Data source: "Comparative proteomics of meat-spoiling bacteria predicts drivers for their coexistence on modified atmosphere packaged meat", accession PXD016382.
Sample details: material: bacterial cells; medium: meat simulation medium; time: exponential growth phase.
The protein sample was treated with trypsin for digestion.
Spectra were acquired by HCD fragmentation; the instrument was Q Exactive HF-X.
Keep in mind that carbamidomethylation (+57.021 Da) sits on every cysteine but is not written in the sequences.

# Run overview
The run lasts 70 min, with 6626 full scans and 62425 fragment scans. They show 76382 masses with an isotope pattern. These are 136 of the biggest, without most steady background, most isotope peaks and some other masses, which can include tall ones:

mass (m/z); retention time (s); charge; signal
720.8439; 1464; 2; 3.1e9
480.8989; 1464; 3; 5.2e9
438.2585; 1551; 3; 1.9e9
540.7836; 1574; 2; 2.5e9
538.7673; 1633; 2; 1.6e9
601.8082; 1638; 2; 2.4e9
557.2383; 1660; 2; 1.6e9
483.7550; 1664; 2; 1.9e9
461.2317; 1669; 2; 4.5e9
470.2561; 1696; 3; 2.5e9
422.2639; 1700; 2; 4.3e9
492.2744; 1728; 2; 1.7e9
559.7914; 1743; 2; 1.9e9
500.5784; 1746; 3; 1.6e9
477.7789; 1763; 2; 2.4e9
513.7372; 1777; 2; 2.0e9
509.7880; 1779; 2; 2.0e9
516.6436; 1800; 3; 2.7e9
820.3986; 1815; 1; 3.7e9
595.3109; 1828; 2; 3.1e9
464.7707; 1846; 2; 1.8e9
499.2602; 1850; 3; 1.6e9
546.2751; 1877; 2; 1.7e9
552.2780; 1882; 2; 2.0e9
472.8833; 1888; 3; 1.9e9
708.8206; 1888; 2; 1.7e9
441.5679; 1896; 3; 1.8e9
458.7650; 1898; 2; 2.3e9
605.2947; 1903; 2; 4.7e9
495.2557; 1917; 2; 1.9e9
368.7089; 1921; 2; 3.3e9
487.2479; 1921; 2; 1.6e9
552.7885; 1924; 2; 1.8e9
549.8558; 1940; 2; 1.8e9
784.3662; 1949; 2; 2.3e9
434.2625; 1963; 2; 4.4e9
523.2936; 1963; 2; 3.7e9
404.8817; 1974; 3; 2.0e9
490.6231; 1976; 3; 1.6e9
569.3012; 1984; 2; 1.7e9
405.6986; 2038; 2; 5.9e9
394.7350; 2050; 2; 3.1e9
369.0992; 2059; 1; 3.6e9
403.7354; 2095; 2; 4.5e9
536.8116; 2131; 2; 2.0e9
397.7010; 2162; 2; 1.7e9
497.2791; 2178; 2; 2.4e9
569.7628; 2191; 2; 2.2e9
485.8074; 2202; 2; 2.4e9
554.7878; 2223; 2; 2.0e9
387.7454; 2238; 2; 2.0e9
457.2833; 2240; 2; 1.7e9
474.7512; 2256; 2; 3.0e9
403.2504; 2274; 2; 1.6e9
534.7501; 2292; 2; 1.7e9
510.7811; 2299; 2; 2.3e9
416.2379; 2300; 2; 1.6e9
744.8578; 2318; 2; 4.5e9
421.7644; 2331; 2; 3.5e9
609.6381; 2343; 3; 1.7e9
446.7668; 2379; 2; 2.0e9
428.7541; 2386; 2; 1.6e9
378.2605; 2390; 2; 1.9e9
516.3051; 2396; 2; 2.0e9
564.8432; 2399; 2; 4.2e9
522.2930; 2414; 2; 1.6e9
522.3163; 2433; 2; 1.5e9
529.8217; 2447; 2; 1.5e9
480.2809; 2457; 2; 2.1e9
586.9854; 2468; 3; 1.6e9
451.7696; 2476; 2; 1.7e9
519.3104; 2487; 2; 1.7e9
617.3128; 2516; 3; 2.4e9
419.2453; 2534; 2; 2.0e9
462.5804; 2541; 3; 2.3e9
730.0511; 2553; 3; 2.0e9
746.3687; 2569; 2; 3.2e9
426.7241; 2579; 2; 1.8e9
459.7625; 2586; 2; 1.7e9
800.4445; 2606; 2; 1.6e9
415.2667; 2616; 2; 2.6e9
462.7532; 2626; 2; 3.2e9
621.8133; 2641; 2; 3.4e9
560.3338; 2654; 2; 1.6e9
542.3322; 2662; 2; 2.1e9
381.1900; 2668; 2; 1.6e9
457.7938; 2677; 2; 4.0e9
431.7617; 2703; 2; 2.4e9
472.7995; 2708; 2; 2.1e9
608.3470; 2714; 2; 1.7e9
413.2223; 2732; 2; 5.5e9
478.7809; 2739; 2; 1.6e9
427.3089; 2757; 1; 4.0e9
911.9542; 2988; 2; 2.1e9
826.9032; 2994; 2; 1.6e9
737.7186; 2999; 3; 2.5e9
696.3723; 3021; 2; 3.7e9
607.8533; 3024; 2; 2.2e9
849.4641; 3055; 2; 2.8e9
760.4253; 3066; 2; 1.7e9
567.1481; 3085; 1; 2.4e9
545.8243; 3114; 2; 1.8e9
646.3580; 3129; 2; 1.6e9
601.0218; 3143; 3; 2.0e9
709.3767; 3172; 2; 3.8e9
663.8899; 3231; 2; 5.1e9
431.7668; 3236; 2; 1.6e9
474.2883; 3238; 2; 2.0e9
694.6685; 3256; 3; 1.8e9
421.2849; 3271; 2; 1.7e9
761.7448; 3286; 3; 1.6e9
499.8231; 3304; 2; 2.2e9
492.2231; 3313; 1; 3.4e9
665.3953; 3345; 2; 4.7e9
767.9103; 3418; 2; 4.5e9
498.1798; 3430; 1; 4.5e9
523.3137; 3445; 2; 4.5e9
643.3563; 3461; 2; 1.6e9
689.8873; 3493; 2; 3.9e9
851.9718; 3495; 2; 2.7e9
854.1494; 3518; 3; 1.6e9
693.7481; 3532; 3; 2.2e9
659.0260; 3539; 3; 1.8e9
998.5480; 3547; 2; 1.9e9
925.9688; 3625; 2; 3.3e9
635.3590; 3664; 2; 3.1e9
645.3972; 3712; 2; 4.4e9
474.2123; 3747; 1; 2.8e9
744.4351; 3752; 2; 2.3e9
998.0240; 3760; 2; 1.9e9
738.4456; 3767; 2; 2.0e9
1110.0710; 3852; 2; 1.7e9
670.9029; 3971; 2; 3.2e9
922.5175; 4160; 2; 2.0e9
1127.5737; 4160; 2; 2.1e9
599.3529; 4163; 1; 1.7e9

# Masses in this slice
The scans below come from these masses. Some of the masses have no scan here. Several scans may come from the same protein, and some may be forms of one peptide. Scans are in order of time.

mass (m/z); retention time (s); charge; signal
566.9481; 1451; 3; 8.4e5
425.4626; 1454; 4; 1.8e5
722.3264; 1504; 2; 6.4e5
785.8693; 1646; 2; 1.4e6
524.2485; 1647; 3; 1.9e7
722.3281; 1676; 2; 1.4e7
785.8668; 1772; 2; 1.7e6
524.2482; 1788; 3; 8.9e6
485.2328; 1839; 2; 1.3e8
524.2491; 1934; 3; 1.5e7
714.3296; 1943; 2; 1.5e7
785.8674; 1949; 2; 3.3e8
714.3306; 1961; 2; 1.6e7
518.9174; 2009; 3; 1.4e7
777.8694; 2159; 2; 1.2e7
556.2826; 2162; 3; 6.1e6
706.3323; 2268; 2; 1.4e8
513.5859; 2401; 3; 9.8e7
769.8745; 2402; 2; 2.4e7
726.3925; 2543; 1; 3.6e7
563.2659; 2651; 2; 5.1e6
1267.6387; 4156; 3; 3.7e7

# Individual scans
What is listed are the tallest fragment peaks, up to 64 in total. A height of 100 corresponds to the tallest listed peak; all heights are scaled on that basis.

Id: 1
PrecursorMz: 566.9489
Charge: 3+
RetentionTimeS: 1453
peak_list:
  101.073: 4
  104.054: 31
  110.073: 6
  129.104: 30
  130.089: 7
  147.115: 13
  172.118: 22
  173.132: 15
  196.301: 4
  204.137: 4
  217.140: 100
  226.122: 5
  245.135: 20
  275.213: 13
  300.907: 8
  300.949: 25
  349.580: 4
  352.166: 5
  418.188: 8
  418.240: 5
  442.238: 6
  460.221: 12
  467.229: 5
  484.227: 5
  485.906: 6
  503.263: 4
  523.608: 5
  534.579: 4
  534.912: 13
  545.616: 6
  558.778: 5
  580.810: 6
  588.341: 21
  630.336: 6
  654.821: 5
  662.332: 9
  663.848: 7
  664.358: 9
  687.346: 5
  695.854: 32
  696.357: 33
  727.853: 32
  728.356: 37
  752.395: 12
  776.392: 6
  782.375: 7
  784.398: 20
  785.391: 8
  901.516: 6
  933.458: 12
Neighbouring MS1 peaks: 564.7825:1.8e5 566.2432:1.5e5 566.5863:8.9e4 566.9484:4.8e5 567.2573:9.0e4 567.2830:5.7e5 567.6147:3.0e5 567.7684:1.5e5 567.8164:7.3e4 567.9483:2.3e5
Fragment annotation:
ion	m/z
y1	147.115
y2	275.213
y5	588.341
y8	901.516
y11^2+	662.332
y12^2+	727.853
y13^2+	784.398
b2	245.135
y1-H2O	129.104
y1-NH3	130.089
y11-CH4SO^2+	630.336
y12-CH4SO^2+	695.854
y13-CH4SO^2+	752.395
a2	217.140
precursor-CH4SO^3+	545.616
int. KPSE	442.238
Imm-Q	101.073
Imm-M	104.054
y12-CH4SO^2+ isotope	696.357
y12^2+ isotope	728.356
What it could be:
1. MLMM(+15.99)QM(+15.99)GQKPSEKK (prob. 0.90)
2. MLM(+15.99)M(+15.99)QMGQKPSEKK (prob. 0.05)
These differ only in where the modification sits.
Source protein: UPF0154 protein RAK27_05755 (RAK27_05755, A0AAW9JWY2)

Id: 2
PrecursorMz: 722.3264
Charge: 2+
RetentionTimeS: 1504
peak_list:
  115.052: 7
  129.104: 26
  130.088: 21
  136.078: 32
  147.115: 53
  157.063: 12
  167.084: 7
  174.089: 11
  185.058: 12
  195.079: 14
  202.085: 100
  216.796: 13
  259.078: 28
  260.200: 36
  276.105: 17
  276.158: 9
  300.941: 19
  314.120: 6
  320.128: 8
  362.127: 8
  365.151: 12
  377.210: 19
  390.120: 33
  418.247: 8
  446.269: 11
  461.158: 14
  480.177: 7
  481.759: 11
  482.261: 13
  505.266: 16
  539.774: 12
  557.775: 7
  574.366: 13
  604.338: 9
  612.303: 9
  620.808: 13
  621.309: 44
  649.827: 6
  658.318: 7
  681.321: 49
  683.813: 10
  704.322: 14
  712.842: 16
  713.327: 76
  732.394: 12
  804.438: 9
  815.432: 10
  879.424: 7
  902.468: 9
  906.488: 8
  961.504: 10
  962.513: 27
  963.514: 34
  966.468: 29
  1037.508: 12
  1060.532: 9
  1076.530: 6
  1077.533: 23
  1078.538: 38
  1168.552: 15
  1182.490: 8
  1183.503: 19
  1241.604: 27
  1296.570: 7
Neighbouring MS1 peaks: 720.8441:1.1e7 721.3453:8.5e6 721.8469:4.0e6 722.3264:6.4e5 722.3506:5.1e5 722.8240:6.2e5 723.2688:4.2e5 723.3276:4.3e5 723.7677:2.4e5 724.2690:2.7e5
Fragment annotation:
ion	m/z
y1	147.115
y2	276.158
y3	377.210
y4	505.266
y5	604.338
y6	732.394
y7	879.424
y8	966.468
y9	1037.508
y10	1168.552
b2	276.105
y1-H2O	129.104
y1-NH3	130.088
y7-CH4SO	815.432
y8-CH4SO	902.468
b2-NH3	259.078
b3-NH3	390.120
b4-NH3	461.158
precursor-H2O^2+	713.327
What it could be:
1. QM(+15.99)MASM(+15.99)QVQTEK (prob. 0.99)
Source protein: UPF0154 protein RAK27_05755 (RAK27_05755, A0AAW9JWY2)
Likely co-fragmented peptide: SNYDGTNDKGEIK, 2+, precursor 720.84. Ions: b2 202.085, y2 260.200, b3 365.151, y4 446.269, b4 480.177, y5 574.366, y9 961.504, y10 1076.530

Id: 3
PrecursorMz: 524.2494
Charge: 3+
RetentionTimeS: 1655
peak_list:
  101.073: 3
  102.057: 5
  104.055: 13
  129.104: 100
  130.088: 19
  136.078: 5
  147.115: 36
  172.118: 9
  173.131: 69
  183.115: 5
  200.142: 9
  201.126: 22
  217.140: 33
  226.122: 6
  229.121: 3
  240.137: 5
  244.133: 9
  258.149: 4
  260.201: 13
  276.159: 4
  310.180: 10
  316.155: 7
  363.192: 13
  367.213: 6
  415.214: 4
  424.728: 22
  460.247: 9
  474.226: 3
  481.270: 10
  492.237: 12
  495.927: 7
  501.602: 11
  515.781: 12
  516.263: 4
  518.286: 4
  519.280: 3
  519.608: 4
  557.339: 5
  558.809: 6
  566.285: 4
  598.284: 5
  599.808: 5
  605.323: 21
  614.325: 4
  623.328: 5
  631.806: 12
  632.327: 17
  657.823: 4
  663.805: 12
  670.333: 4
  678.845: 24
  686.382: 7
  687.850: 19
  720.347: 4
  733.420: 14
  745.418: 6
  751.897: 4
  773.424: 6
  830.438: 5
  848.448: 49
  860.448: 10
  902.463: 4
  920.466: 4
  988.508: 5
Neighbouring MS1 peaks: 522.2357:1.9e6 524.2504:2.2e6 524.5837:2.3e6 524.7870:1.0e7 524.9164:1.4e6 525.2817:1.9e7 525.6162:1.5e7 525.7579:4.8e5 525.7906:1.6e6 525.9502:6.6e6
Against scan 1, the neutral mass is about 128.10 Da lighter. Shared peaks include scan 1's y1. Shifted by that mass, divided by the ion's charge: that scan's y5 to 460.247 (y4 here), y8 to 773.424 (y7 here), y11^2+ to 598.284 (y10^2+ here), y12^2+ to 663.805 (y11^2+ here), y13^2+ to 720.347 (y12^2+ here).
Fragment annotation:
ion	m/z
y1	147.115
y2	276.159
y3	363.192
y4	460.247
y7	773.424
y8	920.466
y10^2+	598.284
y11^2+	663.805
y12^2+	720.347
y1-H2O	129.104
y1-NH3	130.088
y2-H2O	258.149
y10-CH4SO^2+	566.285
y11-CH4SO^2+	631.806
a2	217.140
Imm-Q	101.073
Imm-E	102.057
Imm-M	104.055
What it could be:
1. MLMM(+15.99)QM(+15.99)GQKPSEK (prob. 0.95)
2. MLM(+15.99)MQM(+15.99)GQKPSEK (prob. 0.05)
These differ only in where the modification sits.
Source protein: UPF0154 protein RAK27_05755 (RAK27_05755, A0AAW9JWY2)

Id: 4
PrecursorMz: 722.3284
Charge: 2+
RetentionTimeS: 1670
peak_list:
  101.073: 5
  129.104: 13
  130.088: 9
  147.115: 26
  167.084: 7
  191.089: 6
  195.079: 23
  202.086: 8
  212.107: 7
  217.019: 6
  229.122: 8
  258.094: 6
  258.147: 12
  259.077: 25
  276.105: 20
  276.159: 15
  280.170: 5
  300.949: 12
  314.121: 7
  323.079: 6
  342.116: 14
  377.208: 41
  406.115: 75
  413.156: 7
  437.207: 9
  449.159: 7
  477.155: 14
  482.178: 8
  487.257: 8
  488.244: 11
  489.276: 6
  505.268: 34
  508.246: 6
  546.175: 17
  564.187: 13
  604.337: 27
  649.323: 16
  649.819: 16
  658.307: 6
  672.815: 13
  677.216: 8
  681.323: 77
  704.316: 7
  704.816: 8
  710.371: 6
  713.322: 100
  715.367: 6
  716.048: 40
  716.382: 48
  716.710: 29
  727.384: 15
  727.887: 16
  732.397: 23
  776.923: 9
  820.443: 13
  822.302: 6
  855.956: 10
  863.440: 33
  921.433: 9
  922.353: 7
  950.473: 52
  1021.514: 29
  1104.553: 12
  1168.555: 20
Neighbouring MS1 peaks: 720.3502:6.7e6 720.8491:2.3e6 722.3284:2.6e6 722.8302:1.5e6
Same precursor as scan 2, but 3 min later. A modification may sit on another residue here, which would move the fragments between the two sites. The peaks in common include scan 2's b2, y1, y2, y3, y4, y5, y6 and y10.
Fragment annotation:
ion	m/z
y1	147.115
y2	276.159
y3	377.208
y4	505.268
y5	604.337
y6	732.397
y7	863.440
y8	950.473
y9	1021.514
y10	1168.555
b2	276.105
y1-H2O	129.104
y1-NH3	130.088
y2-H2O	258.147
y4-H2O	487.257
y4-NH3	488.244
y6-NH3	715.367
y10-CH4SO	1104.553
b2-CH4SO	212.107
b2-H2O	258.094
b2-NH3	259.077
b3-NH3	406.115
b4-NH3	477.155
b5-NH3	564.187
b7-H2O	822.302
b8-NH3	922.353
a1	101.073
precursor-H2O^2+	713.322
What it could be:
1. QM(+15.99)M(+15.99)ASMQVQTEK (prob. 0.99)
Source protein: UPF0154 protein RAK27_05755 (RAK27_05755, A0AAW9JWY2)

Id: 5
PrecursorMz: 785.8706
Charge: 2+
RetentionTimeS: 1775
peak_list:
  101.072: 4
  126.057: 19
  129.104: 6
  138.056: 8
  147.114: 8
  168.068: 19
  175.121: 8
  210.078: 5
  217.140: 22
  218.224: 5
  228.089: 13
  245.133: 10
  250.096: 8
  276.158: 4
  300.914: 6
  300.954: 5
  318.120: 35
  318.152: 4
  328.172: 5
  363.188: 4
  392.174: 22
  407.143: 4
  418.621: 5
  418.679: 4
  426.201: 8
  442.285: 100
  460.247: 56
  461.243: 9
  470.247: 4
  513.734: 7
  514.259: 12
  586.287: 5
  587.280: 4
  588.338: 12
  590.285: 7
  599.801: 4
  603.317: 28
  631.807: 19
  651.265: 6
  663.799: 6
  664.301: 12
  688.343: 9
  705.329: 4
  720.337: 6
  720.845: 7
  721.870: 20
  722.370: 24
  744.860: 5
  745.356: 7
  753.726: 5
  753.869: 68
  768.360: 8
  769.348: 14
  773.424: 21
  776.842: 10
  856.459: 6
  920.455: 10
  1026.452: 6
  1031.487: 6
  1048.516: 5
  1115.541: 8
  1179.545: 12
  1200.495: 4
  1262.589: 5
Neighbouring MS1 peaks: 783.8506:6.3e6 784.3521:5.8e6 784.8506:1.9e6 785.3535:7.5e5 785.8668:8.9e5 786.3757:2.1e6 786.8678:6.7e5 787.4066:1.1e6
The same neutral mass as scan 3, at another charge, but 2 min later. A modification may sit on another residue here, which would move the fragments between the two sites. Recurring here: that scan's y1, y2, y3, y4, y7, y8, y11^2+ and y12^2+.
Fragment annotation:
ion	m/z
y1	147.114
y2	276.158
y3	363.188
y4	460.247
y5	588.338
y7	773.424
y8	920.455
y9	1048.516
y10	1179.545
y10^2+	590.285
y11^2+	663.799
y12^2+	720.337
b2	245.133
b3	392.174
b5	651.265
y1-H2O	129.104
y8-CH4SO	856.459
y9-NH3	1031.487
y11-CH4SO	1262.589
y12-CH4SO^2+	688.343
b3-CH4SO	328.172
a2	217.140
precursor-CH4SO^2+	753.869
precursor-H2O^2+	776.842
int. M(+15.99)MQ	407.143
Imm-Q	101.072
y12^2+ isotope	720.845
What it could be:
1. MLM(+15.99)MQM(+15.99)GQKPSEK (prob. 0.99)
Source protein: UPF0154 protein RAK27_05755 (RAK27_05755, A0AAW9JWY2)

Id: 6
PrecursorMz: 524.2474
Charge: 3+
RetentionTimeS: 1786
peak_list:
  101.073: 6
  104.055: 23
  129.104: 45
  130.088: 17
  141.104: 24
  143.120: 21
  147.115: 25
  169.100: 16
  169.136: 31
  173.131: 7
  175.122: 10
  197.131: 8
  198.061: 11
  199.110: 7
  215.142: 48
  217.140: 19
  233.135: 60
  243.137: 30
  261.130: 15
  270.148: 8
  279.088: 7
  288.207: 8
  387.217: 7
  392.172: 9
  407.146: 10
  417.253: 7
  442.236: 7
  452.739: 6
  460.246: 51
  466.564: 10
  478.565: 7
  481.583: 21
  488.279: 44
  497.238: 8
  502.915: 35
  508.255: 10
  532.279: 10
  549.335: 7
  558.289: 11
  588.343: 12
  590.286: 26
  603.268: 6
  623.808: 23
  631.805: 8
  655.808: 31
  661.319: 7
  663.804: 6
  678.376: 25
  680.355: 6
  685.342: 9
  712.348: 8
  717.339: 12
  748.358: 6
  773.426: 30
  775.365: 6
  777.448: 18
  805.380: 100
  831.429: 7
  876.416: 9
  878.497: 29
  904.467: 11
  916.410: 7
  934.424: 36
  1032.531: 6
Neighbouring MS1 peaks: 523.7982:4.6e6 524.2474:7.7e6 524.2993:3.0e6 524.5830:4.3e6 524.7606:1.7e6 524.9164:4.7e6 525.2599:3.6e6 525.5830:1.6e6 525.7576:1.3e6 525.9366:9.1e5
The same precursor as scan 3, but 2 min later. A modification may sit on another residue here, which would move the fragments between the two sites. Shared peaks include scan 3's y1, y4 and y7.
Fragment annotation:
ion	m/z
y1	147.115
y4	460.246
y5	588.343
y7	773.426
y7^2+	387.217
y8	904.467
y8^2+	452.739
y9	1032.531
y10^2+	590.286
y11^2+	655.808
y12^2+	712.348
b2	261.130
b3	392.172
y1-H2O	129.104
y1-NH3	130.088
y4-H2O	442.236
y9-NH3^2+	508.255
y10-CH4SO^2+	558.289
y11-CH4SO^2+	623.808
y12-CH4SO^2+	680.355
b2-CH4SO	197.131
b5-CH4SO	603.268
a2	233.135
precursor-CH4SO^3+	502.915
int. MM(+15.99)Q	407.146
Imm-Q	101.073
Imm-M	104.055
What it could be:
1. M(+15.99)LMM(+15.99)QMGQKPSEK (prob. 0.98)
Source protein: UPF0154 protein RAK27_05755 (RAK27_05755, A0AAW9JWY2)
Likely co-fragmented peptide: IEGSEDEIR, 2+, precursor 524.26. Ions: y1 175.122, b2 243.137, y2 288.207, y3 417.253, y4 532.279, y6 748.358, y7 805.380, y8 934.424

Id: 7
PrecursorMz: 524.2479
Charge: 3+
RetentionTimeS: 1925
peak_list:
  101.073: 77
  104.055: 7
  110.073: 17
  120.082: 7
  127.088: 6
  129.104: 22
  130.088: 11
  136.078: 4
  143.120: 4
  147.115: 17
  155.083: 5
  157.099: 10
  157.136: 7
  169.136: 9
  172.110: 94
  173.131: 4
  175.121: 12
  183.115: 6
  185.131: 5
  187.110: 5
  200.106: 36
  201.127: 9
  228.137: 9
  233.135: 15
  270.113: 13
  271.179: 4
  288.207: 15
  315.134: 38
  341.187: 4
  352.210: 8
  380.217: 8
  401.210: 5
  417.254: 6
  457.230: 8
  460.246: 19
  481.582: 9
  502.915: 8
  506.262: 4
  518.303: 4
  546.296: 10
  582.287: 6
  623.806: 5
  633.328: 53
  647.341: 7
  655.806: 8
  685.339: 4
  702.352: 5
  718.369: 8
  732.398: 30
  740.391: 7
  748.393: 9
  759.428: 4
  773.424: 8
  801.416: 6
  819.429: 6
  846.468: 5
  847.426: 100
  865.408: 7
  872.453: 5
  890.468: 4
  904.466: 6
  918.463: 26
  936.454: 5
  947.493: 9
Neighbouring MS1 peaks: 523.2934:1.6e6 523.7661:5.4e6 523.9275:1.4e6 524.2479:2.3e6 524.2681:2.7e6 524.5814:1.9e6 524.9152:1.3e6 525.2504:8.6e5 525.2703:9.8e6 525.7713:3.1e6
Same precursor as scan 6, but 2 min later. A modification may sit on another residue here, which would move the fragments between the two sites. Recurring here: scan 6's y1, y4, y7, y8 and y11^2+.
Fragment annotation:
ion	m/z
y1	147.115
y4	460.246
y7	773.424
y8	904.466
y10^2+	582.287
y11^2+	655.806
y1-H2O	129.104
y1-NH3	130.088
y11-CH4SO^2+	623.806
a2	233.135
precursor-CH4SO^3+	502.915
Imm-Q	101.073
Imm-M	104.055
What it could be:
1. M(+15.99)LM(+15.99)MQMGQKPSEK (prob. 0.70)
2. M(+15.99)LMM(+15.99)QMGQKPSEK (prob. 0.10)
3. MLM(+15.99)M(+15.99)QMGQKPSEK (prob. 0.05)
These differ only in where the modification sits.
Source protein: UPF0154 protein RAK27_05755 (RAK27_05755, A0AAW9JWY2)

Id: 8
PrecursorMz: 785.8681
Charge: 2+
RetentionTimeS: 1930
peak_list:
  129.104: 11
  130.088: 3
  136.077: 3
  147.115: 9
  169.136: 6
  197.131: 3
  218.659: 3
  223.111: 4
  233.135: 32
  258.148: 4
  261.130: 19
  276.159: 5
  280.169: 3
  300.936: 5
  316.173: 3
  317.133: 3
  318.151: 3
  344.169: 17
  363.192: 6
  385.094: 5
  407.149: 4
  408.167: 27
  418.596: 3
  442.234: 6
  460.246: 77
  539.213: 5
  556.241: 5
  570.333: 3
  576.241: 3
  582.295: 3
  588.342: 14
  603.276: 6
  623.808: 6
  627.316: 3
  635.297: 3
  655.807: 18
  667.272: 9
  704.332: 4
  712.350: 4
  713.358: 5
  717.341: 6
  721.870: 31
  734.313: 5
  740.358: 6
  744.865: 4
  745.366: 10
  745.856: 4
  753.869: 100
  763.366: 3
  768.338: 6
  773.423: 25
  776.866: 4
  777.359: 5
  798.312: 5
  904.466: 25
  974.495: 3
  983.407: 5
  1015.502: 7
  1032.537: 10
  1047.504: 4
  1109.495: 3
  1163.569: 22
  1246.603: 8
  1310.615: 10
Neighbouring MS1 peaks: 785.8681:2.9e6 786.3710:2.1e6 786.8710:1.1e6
The same neutral mass as scan 6, in a different charge state, but 2 min later. A modification may sit on another residue here, which would move the fragments between the two sites. The peaks in common include that scan's y1, y4, y5, y7, y8, y9, y11^2+ and y12^2+.
Fragment annotation:
ion	m/z
y1	147.115
y2	276.159
y3	363.192
y4	460.246
y5	588.342
y7	773.423
y8	904.466
y9	1032.537
y10	1163.569
y11	1310.615
y11^2+	655.807
y12^2+	712.350
b2	261.130
b3	408.167
b4	539.213
b5	667.272
b6	798.312
y1-H2O	129.104
y1-NH3	130.088
y2-H2O	258.148
y4-H2O	442.234
y5-H2O	570.333
y9-NH3	1015.502
y11-CH4SO	1246.603
y11-CH4SO^2+	623.808
b2-CH4SO	197.131
b3-CH4SO	344.169
b6-CH4SO	734.313
a2	233.135
precursor-CH4SO^2+	753.869
precursor-H2O^2+	776.866
precursor-NH3^2+	777.359
int. QMG	317.133
int. M(+15.99)MQ	407.149
What it could be:
1. M(+15.99)LM(+15.99)MQMGQKPSEK (prob. 0.99)
Source protein: UPF0154 protein RAK27_05755 (RAK27_05755, A0AAW9JWY2)

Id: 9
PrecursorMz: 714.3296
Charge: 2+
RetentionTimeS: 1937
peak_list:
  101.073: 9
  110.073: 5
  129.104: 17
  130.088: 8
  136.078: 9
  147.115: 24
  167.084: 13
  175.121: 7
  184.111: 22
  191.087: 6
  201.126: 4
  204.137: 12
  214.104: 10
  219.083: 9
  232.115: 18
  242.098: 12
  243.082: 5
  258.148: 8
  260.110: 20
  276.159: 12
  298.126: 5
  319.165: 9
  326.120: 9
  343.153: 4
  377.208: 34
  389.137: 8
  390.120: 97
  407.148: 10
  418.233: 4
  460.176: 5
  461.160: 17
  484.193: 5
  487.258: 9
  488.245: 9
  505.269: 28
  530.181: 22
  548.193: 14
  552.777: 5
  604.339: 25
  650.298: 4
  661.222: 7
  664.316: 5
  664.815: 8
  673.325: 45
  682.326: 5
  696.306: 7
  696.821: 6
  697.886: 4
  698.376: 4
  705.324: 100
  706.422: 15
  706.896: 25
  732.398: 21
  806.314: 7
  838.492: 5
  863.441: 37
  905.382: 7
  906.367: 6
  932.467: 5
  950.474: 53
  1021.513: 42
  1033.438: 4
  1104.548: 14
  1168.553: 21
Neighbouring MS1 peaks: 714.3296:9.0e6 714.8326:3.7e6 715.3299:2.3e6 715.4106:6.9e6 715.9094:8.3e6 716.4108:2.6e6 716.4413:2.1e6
Compared with scan 2, the neutral mass is about 15.99 Da lighter. Shared peaks include scan 2's y1, y2, y3, y4, y5, y6 and y10. Shifted by that mass: that scan's b2 to 260.110, y7 to 863.441, y8 to 950.474, y9 to 1021.513.
Fragment annotation:
ion	m/z
y1	147.115
y2	276.159
y3	377.208
y4	505.269
y5	604.339
y6	732.398
y7	863.441
y8	950.474
y9	1021.513
y10	1168.553
y11^2+	650.298
b2	260.110
b3	407.148
y1-H2O	129.104
y1-NH3	130.088
y2-H2O	258.148
y4-H2O	487.258
y4-NH3	488.245
y8-H2O	932.467
y10-CH4SO	1104.548
b2-H2O	242.098
b2-NH3	243.082
b3-H2O	389.137
b3-NH3	390.120
b4-H2O	460.176
b4-NH3	461.160
b5-NH3	548.193
b7-H2O	806.314
b8-H2O	905.382
b8-NH3	906.367
b9-H2O	1033.438
a1	101.073
a2	232.115
precursor-CH4SO^2+	682.326
precursor-H2O^2+	705.324
int. M(+15.99)A-CO	191.087
int. M(+15.99)A	219.083
What it could be:
1. QMM(+15.99)ASMQVQTEK (prob. 0.99)
Source protein: UPF0154 protein RAK27_05755 (RAK27_05755, A0AAW9JWY2)

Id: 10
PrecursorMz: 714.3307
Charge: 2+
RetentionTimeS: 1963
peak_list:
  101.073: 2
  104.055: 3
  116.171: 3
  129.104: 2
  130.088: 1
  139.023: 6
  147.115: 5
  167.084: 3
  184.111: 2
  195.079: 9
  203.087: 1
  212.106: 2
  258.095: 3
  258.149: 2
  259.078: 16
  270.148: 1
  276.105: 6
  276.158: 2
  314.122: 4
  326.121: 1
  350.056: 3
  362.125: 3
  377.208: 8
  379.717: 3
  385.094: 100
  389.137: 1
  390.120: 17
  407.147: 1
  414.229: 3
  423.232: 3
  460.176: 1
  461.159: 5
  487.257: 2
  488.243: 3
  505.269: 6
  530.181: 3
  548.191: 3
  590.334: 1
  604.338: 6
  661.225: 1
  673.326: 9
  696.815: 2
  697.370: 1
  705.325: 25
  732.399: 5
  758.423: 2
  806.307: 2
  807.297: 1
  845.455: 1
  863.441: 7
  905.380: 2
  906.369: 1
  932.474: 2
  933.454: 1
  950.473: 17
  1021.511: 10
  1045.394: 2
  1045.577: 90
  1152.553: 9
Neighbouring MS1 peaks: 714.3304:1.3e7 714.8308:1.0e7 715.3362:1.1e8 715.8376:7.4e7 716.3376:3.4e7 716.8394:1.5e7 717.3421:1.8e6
Same precursor as scan 9 and at about the same time. A modification may sit on another residue here, which would move the fragments between the two sites. The peaks in common include that scan's y2, y3, y4, y5, y6, y7, y8 and y9.
Fragment annotation:
ion	m/z
y1	147.115
y2	276.158
y3	377.208
y4	505.269
y5	604.338
y6	732.399
y7	863.441
y8	950.473
y9	1021.511
y10	1152.553
b2	276.105
b3	407.147
y1-H2O	129.104
y1-NH3	130.088
y2-H2O	258.149
y4-H2O	487.257
y4-NH3	488.243
y8-NH3	933.454
b2-CH4SO	212.106
b2-H2O	258.095
b2-NH3	259.078
b3-H2O	389.137
b3-NH3	390.120
b4-H2O	460.176
b4-NH3	461.159
b5-NH3	548.191
b7-H2O	806.307
b7-NH3	807.297
b8-H2O	905.380
b8-NH3	906.369
a1	101.073
precursor-H2O^2+	705.325
Imm-M	104.055
What it could be:
1. QM(+15.99)MASMQVQTEK (prob. 0.99)
Source protein: UPF0154 protein RAK27_05755 (RAK27_05755, A0AAW9JWY2)

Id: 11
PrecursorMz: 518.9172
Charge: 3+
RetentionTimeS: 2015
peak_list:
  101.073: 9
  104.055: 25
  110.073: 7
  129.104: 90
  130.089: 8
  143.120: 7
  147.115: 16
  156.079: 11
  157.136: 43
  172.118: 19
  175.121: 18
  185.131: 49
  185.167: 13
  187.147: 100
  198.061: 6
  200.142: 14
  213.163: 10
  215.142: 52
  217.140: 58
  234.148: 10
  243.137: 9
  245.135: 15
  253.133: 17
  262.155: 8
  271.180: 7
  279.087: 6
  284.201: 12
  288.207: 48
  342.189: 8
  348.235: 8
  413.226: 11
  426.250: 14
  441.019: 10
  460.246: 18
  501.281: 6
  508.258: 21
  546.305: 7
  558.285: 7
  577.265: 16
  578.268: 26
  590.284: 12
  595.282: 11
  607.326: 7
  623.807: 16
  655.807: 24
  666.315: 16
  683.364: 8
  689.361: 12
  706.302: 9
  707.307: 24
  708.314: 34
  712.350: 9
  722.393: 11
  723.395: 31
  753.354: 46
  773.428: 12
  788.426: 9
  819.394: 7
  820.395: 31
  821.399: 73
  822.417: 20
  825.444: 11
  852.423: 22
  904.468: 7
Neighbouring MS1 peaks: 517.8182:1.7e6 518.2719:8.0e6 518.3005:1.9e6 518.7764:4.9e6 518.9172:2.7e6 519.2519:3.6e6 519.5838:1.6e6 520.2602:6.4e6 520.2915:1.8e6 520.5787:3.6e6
Relative to scan 6, this peptide measures about 15.99 Da lighter. The peaks in common include that scan's y1, y4, y7, y8, y10^2+, y11^2+ and y12^2+. Moved by the same mass: scan 6's b2 to 245.135.
Fragment annotation:
ion	m/z
y1	147.115
y4	460.246
y7	773.428
y8	904.468
y10^2+	590.284
y11^2+	655.807
y12^2+	712.350
b2	245.135
y1-H2O	129.104
y1-NH3	130.089
y9-NH3^2+	508.258
y10-CH4SO^2+	558.285
y11-CH4SO^2+	623.807
a2	217.140
Imm-Q	101.073
Imm-M	104.055
What it could be:
1. MLMM(+15.99)QMGQKPSEK (prob. 0.85)
2. MLMMQM(+15.99)GQKPSEK (prob. 0.10)
These differ only in where the modification sits.
Source protein: UPF0154 protein RAK27_05755 (RAK27_05755, A0AAW9JWY2)
Likely co-fragmented peptide: ALVSAAEM(+15.99)TK, 2+, precursor 518.78. Ions: b2 185.131, b3 284.201, y5 595.282, y7 753.354, y8 852.423

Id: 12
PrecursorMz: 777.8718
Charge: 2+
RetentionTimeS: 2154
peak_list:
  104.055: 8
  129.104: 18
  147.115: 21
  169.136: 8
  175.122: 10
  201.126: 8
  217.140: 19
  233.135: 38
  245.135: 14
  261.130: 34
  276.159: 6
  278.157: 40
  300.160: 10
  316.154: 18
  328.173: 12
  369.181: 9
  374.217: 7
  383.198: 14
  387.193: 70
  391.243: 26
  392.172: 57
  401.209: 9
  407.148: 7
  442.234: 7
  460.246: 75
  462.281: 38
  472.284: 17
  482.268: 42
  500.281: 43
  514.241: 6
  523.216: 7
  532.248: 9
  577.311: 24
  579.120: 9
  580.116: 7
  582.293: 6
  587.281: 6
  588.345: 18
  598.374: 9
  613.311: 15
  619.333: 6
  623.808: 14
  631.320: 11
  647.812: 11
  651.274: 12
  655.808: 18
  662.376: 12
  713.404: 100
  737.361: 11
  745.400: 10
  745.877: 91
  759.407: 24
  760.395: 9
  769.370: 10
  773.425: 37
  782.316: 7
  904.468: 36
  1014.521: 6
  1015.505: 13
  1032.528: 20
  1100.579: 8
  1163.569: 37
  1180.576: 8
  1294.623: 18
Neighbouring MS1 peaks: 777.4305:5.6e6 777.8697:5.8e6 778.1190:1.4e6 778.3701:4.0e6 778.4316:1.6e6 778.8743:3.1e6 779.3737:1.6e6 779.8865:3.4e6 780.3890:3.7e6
The same neutral mass as scan 11, at another charge, but 2 min later. A modification may sit on another residue here, which would move the fragments between the two sites. The peaks in common include scan 11's y1, y4, y7 and y8.
Fragment annotation:
ion	m/z
y1	147.115
y2	276.159
y4	460.246
y5	588.345
y7	773.425
y8	904.468
y9	1032.528
y10	1163.569
y10^2+	582.293
y11	1294.623
y11^2+	647.812
b2	261.130
b3	392.172
b4	523.216
b5	651.274
b6	782.316
y1-H2O	129.104
y4-H2O	442.234
y9-H2O	1014.521
y9-NH3	1015.505
b3-CH4SO	328.173
a2	233.135
precursor-CH4SO^2+	745.877
Imm-M	104.055
What it could be:
1. M(+15.99)LMMQMGQKPSEK (prob. 0.70)
2. MLM(+15.99)MQMGQKPSEK (prob. 0.25)
These differ only in where the modification sits.
Source protein: UPF0154 protein RAK27_05755 (RAK27_05755, A0AAW9JWY2)

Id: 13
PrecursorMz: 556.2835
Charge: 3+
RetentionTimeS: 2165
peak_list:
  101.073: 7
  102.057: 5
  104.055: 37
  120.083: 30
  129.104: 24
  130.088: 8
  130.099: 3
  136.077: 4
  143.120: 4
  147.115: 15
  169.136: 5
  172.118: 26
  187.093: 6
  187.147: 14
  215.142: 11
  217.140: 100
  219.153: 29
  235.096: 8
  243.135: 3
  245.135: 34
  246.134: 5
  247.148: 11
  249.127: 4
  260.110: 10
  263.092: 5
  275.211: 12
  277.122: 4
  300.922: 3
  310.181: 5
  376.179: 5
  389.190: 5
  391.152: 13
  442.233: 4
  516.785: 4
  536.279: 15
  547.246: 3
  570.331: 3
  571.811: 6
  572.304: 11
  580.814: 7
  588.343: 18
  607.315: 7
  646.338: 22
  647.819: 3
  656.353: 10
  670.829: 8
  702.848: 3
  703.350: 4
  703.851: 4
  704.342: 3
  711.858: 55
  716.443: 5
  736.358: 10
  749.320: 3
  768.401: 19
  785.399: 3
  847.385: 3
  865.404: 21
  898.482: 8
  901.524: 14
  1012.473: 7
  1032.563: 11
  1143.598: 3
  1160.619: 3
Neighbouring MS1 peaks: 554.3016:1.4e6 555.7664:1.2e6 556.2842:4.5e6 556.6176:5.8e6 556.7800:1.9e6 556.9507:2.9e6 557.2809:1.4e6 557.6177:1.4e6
Relative to scan 1, the neutral mass is about 32.00 Da lighter. The peaks in common include scan 1's b2, y1, y2, y5 and y8. Moved by the same mass, divided by the ion's charge: that scan's y11^2+ to 646.338, y12^2+ to 711.858, y13^2+ to 768.401.
Fragment annotation:
ion	m/z
y1	147.115
y2	275.211
y5	588.343
y6	716.443
y8	901.524
y9	1032.563
y9^2+	516.785
y10	1160.619
y10^2+	580.814
y11^2+	646.338
y12^2+	711.858
y13^2+	768.401
b2	245.135
b3	376.179
y1-H2O	129.104
y1-NH3	130.088
y5-H2O	570.331
y10-NH3	1143.598
y10-H2O^2+	571.811
y10-NH3^2+	572.304
y12-H2O^2+	702.848
y12-NH3^2+	703.350
a2	217.140
int. MM-CO	235.096
int. MQ	260.110
int. MM	263.092
int. MMQ	391.152
int. KPSE	442.233
Imm-Q	101.073
Imm-E	102.057
Imm-M	104.055
y12-NH3^2+ isotope	703.851
What it could be:
1. MLMMQMGQKPSEKK (prob. 0.99)
Source protein: UPF0154 protein RAK27_05755 (RAK27_05755, A0AAW9JWY2)

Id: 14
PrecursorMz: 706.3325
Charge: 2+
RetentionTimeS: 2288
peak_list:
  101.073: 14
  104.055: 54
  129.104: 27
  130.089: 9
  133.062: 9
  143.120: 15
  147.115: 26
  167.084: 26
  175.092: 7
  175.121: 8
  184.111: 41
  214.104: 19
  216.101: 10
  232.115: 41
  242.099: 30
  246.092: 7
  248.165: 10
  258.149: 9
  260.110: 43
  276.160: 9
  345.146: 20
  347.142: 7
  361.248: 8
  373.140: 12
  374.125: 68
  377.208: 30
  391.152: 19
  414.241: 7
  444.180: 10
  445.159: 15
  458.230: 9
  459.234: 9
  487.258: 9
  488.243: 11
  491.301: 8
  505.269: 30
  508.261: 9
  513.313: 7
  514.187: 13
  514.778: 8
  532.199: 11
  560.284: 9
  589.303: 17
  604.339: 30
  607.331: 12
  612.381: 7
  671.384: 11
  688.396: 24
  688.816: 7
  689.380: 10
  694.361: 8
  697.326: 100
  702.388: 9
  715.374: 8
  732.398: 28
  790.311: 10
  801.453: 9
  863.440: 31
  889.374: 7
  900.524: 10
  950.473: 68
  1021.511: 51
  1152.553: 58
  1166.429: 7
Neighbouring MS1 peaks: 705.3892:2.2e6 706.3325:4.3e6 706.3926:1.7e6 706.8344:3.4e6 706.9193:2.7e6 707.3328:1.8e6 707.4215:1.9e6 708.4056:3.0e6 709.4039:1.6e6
Compared with scan 9, the neutral mass is about 15.99 Da lighter. The peaks in common include that scan's y2, y3, y4, y5, y6, y7, y8 and y9. Shifted by that mass: scan 9's b3 to 391.152, y10 to 1152.553.
Fragment annotation:
ion	m/z
y1	147.115
y2	276.160
y3	377.208
y4	505.269
y5	604.339
y6	732.398
y7	863.440
y8	950.473
y9	1021.511
y10	1152.553
b2	260.110
b3	391.152
y1-H2O	129.104
y1-NH3	130.089
y2-H2O	258.149
y4-H2O	487.258
y4-NH3	488.243
y6-NH3	715.374
b2-H2O	242.099
b3-H2O	373.140
b3-NH3	374.125
b4-H2O	444.180
b4-NH3	445.159
b5-NH3	532.199
b7-H2O	790.311
a1	101.073
a2	232.115
precursor-H2O^2+	697.326
int. SMQ	347.142
int. VQTE	458.230
Imm-M	104.055
What it could be:
1. QMMASMQVQTEK (prob. 0.99)
Source protein: UPF0154 protein RAK27_05755 (RAK27_05755, A0AAW9JWY2)

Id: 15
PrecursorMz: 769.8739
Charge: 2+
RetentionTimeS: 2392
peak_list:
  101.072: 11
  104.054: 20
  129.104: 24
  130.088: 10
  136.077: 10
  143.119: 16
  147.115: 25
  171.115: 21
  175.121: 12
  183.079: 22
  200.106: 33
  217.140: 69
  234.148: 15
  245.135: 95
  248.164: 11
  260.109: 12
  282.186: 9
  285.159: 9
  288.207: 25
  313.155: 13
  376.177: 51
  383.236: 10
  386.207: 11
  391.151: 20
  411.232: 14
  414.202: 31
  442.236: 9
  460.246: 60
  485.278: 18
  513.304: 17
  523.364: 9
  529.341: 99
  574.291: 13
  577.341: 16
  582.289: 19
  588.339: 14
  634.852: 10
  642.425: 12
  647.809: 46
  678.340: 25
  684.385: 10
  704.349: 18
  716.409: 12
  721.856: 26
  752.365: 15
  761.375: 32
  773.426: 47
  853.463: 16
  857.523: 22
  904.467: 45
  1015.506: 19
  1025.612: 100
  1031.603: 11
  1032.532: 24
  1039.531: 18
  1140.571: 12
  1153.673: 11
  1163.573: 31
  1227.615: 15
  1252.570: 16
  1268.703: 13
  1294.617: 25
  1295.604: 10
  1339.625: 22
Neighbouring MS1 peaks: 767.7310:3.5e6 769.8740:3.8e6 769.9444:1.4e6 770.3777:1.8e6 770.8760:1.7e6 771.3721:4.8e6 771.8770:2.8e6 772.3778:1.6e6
Compared with scan 11, this peptide measures about 16.00 Da lighter. The peaks in common include that scan's b2, y1, y4, y7 and y8. Shifted by that mass, divided by the ion's charge: scan 11's y10^2+ to 582.289, y11^2+ to 647.809, y12^2+ to 704.349.
Fragment annotation:
ion	m/z
y1	147.115
y4	460.246
y5	588.339
y6	716.409
y7	773.426
y8	904.467
y9	1032.532
y10	1163.573
y10^2+	582.289
y11	1294.617
y11^2+	647.809
y12^2+	704.349
b2	245.135
b3	376.177
y1-H2O	129.104
y1-NH3	130.088
y4-H2O	442.236
y9-NH3	1015.506
a2	217.140
int. MQ	260.109
int. MMQ	391.151
Imm-Q	101.072
Imm-M	104.054
What it could be:
1. MLMMQMGQKPSEK (prob. 0.99)
Source protein: UPF0154 protein RAK27_05755 (RAK27_05755, A0AAW9JWY2)
Likely co-fragmented peptide: GLVDGAPAPIKEGVSK, 2+, precursor 769.44. Ions: b2 171.115, y2 234.148, y8 857.523, y10 1025.612, y12 1153.673, y13 1268.703

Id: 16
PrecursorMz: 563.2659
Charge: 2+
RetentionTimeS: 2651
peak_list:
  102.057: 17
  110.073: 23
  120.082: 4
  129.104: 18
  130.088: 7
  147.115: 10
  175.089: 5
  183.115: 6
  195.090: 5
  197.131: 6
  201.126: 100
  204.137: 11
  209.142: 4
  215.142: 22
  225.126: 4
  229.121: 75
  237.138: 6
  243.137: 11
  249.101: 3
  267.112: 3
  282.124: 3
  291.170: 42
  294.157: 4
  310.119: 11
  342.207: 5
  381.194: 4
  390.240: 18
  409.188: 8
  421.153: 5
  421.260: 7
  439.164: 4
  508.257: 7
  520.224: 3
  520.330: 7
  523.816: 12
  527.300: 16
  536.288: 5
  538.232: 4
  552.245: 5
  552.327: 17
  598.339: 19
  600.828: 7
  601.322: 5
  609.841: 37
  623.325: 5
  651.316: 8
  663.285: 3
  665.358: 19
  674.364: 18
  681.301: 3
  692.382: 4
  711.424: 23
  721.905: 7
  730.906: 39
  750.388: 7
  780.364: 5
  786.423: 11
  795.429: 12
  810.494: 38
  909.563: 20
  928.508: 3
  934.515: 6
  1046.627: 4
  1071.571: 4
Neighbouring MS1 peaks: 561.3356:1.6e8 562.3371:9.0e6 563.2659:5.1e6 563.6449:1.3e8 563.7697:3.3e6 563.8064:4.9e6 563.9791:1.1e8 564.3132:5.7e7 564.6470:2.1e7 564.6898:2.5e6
Fragment annotation:
ion	m/z
y1	147.115
y1-NH3	130.088
Imm-F	120.082
What it could be:
1. KYMMDYFK (prob. 0.60)
Source protein: UPF0154 protein RAK27_05755 (RAK27_05755, A0AAW9JWY2), if the peptide is right

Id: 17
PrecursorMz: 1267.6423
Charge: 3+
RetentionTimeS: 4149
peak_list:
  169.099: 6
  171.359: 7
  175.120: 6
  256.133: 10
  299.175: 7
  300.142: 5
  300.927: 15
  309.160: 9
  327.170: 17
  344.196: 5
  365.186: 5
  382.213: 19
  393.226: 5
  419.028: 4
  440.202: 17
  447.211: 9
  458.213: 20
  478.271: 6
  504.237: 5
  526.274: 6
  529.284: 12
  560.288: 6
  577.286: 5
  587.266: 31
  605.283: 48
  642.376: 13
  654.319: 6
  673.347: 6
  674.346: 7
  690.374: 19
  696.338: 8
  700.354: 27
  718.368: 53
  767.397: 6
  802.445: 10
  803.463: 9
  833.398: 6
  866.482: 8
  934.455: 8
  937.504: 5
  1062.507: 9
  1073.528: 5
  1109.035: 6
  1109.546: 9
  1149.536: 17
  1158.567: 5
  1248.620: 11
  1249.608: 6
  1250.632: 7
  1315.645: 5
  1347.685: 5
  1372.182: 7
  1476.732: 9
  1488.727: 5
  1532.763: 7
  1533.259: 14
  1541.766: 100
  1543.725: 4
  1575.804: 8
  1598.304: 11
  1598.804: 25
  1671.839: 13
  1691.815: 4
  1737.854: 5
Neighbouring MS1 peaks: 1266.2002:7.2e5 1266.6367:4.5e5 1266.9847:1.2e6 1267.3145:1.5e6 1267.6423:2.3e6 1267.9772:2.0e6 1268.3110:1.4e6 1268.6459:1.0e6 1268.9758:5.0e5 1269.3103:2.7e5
Fragment annotation: no assignments
What it could be: unassigned

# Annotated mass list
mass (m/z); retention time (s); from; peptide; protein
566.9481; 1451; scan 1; MLMM(+15.99)QM(+15.99)GQKPSEKK (site uncertain); UPF0154 protein RAK27_05755 (A0AAW9JWY2)
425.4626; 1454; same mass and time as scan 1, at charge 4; MLMM(+15.99)QM(+15.99)GQKPSEKK (site uncertain); UPF0154 protein RAK27_05755 (A0AAW9JWY2)
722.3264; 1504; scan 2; QM(+15.99)MASM(+15.99)QVQTEK; UPF0154 protein RAK27_05755 (A0AAW9JWY2)
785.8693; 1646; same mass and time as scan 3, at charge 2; MLMM(+15.99)QM(+15.99)GQKPSEK (site uncertain); UPF0154 protein RAK27_05755 (A0AAW9JWY2)
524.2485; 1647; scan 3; MLMM(+15.99)QM(+15.99)GQKPSEK (site uncertain); UPF0154 protein RAK27_05755 (A0AAW9JWY2)
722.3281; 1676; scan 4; QM(+15.99)M(+15.99)ASMQVQTEK; UPF0154 protein RAK27_05755 (A0AAW9JWY2)
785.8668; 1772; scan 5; MLM(+15.99)MQM(+15.99)GQKPSEK; UPF0154 protein RAK27_05755 (A0AAW9JWY2)
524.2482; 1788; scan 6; M(+15.99)LMM(+15.99)QMGQKPSEK; UPF0154 protein RAK27_05755 (A0AAW9JWY2)
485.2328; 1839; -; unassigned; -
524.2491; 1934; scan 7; M(+15.99)LM(+15.99)MQMGQKPSEK (site uncertain); UPF0154 protein RAK27_05755 (A0AAW9JWY2)
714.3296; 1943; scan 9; QMM(+15.99)ASMQVQTEK; UPF0154 protein RAK27_05755 (A0AAW9JWY2)
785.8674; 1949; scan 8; M(+15.99)LM(+15.99)MQMGQKPSEK; UPF0154 protein RAK27_05755 (A0AAW9JWY2)
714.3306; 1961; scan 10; QM(+15.99)MASMQVQTEK; UPF0154 protein RAK27_05755 (A0AAW9JWY2)
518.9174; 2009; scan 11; MLMM(+15.99)QMGQKPSEK (site uncertain); UPF0154 protein RAK27_05755 (A0AAW9JWY2)
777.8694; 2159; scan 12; M(+15.99)LMMQMGQKPSEK (site uncertain); UPF0154 protein RAK27_05755 (A0AAW9JWY2)
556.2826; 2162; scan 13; MLMMQMGQKPSEKK; UPF0154 protein RAK27_05755 (A0AAW9JWY2)
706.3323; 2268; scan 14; QMMASMQVQTEK; UPF0154 protein RAK27_05755 (A0AAW9JWY2)
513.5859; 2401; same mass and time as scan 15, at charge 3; MLMMQMGQKPSEK; UPF0154 protein RAK27_05755 (A0AAW9JWY2)
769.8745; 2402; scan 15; MLMMQMGQKPSEK; UPF0154 protein RAK27_05755 (A0AAW9JWY2)
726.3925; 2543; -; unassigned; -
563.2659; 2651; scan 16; KYMMDYFK (uncertain); UPF0154 protein RAK27_05755 (A0AAW9JWY2), if the peptide is right
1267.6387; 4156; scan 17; unassigned; -

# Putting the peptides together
- Scans 1, 2, 3, 4, 5, 6, 7, 8, 9, 10, 11, 12, 13, 14 and 15: 3 peptides of UPF0154 protein RAK27_05755 (RAK27_05755, A0AAW9JWY2). These scans cover residues 46-59 and 62-73 of its 78 residues. Scan 16 may belong here too.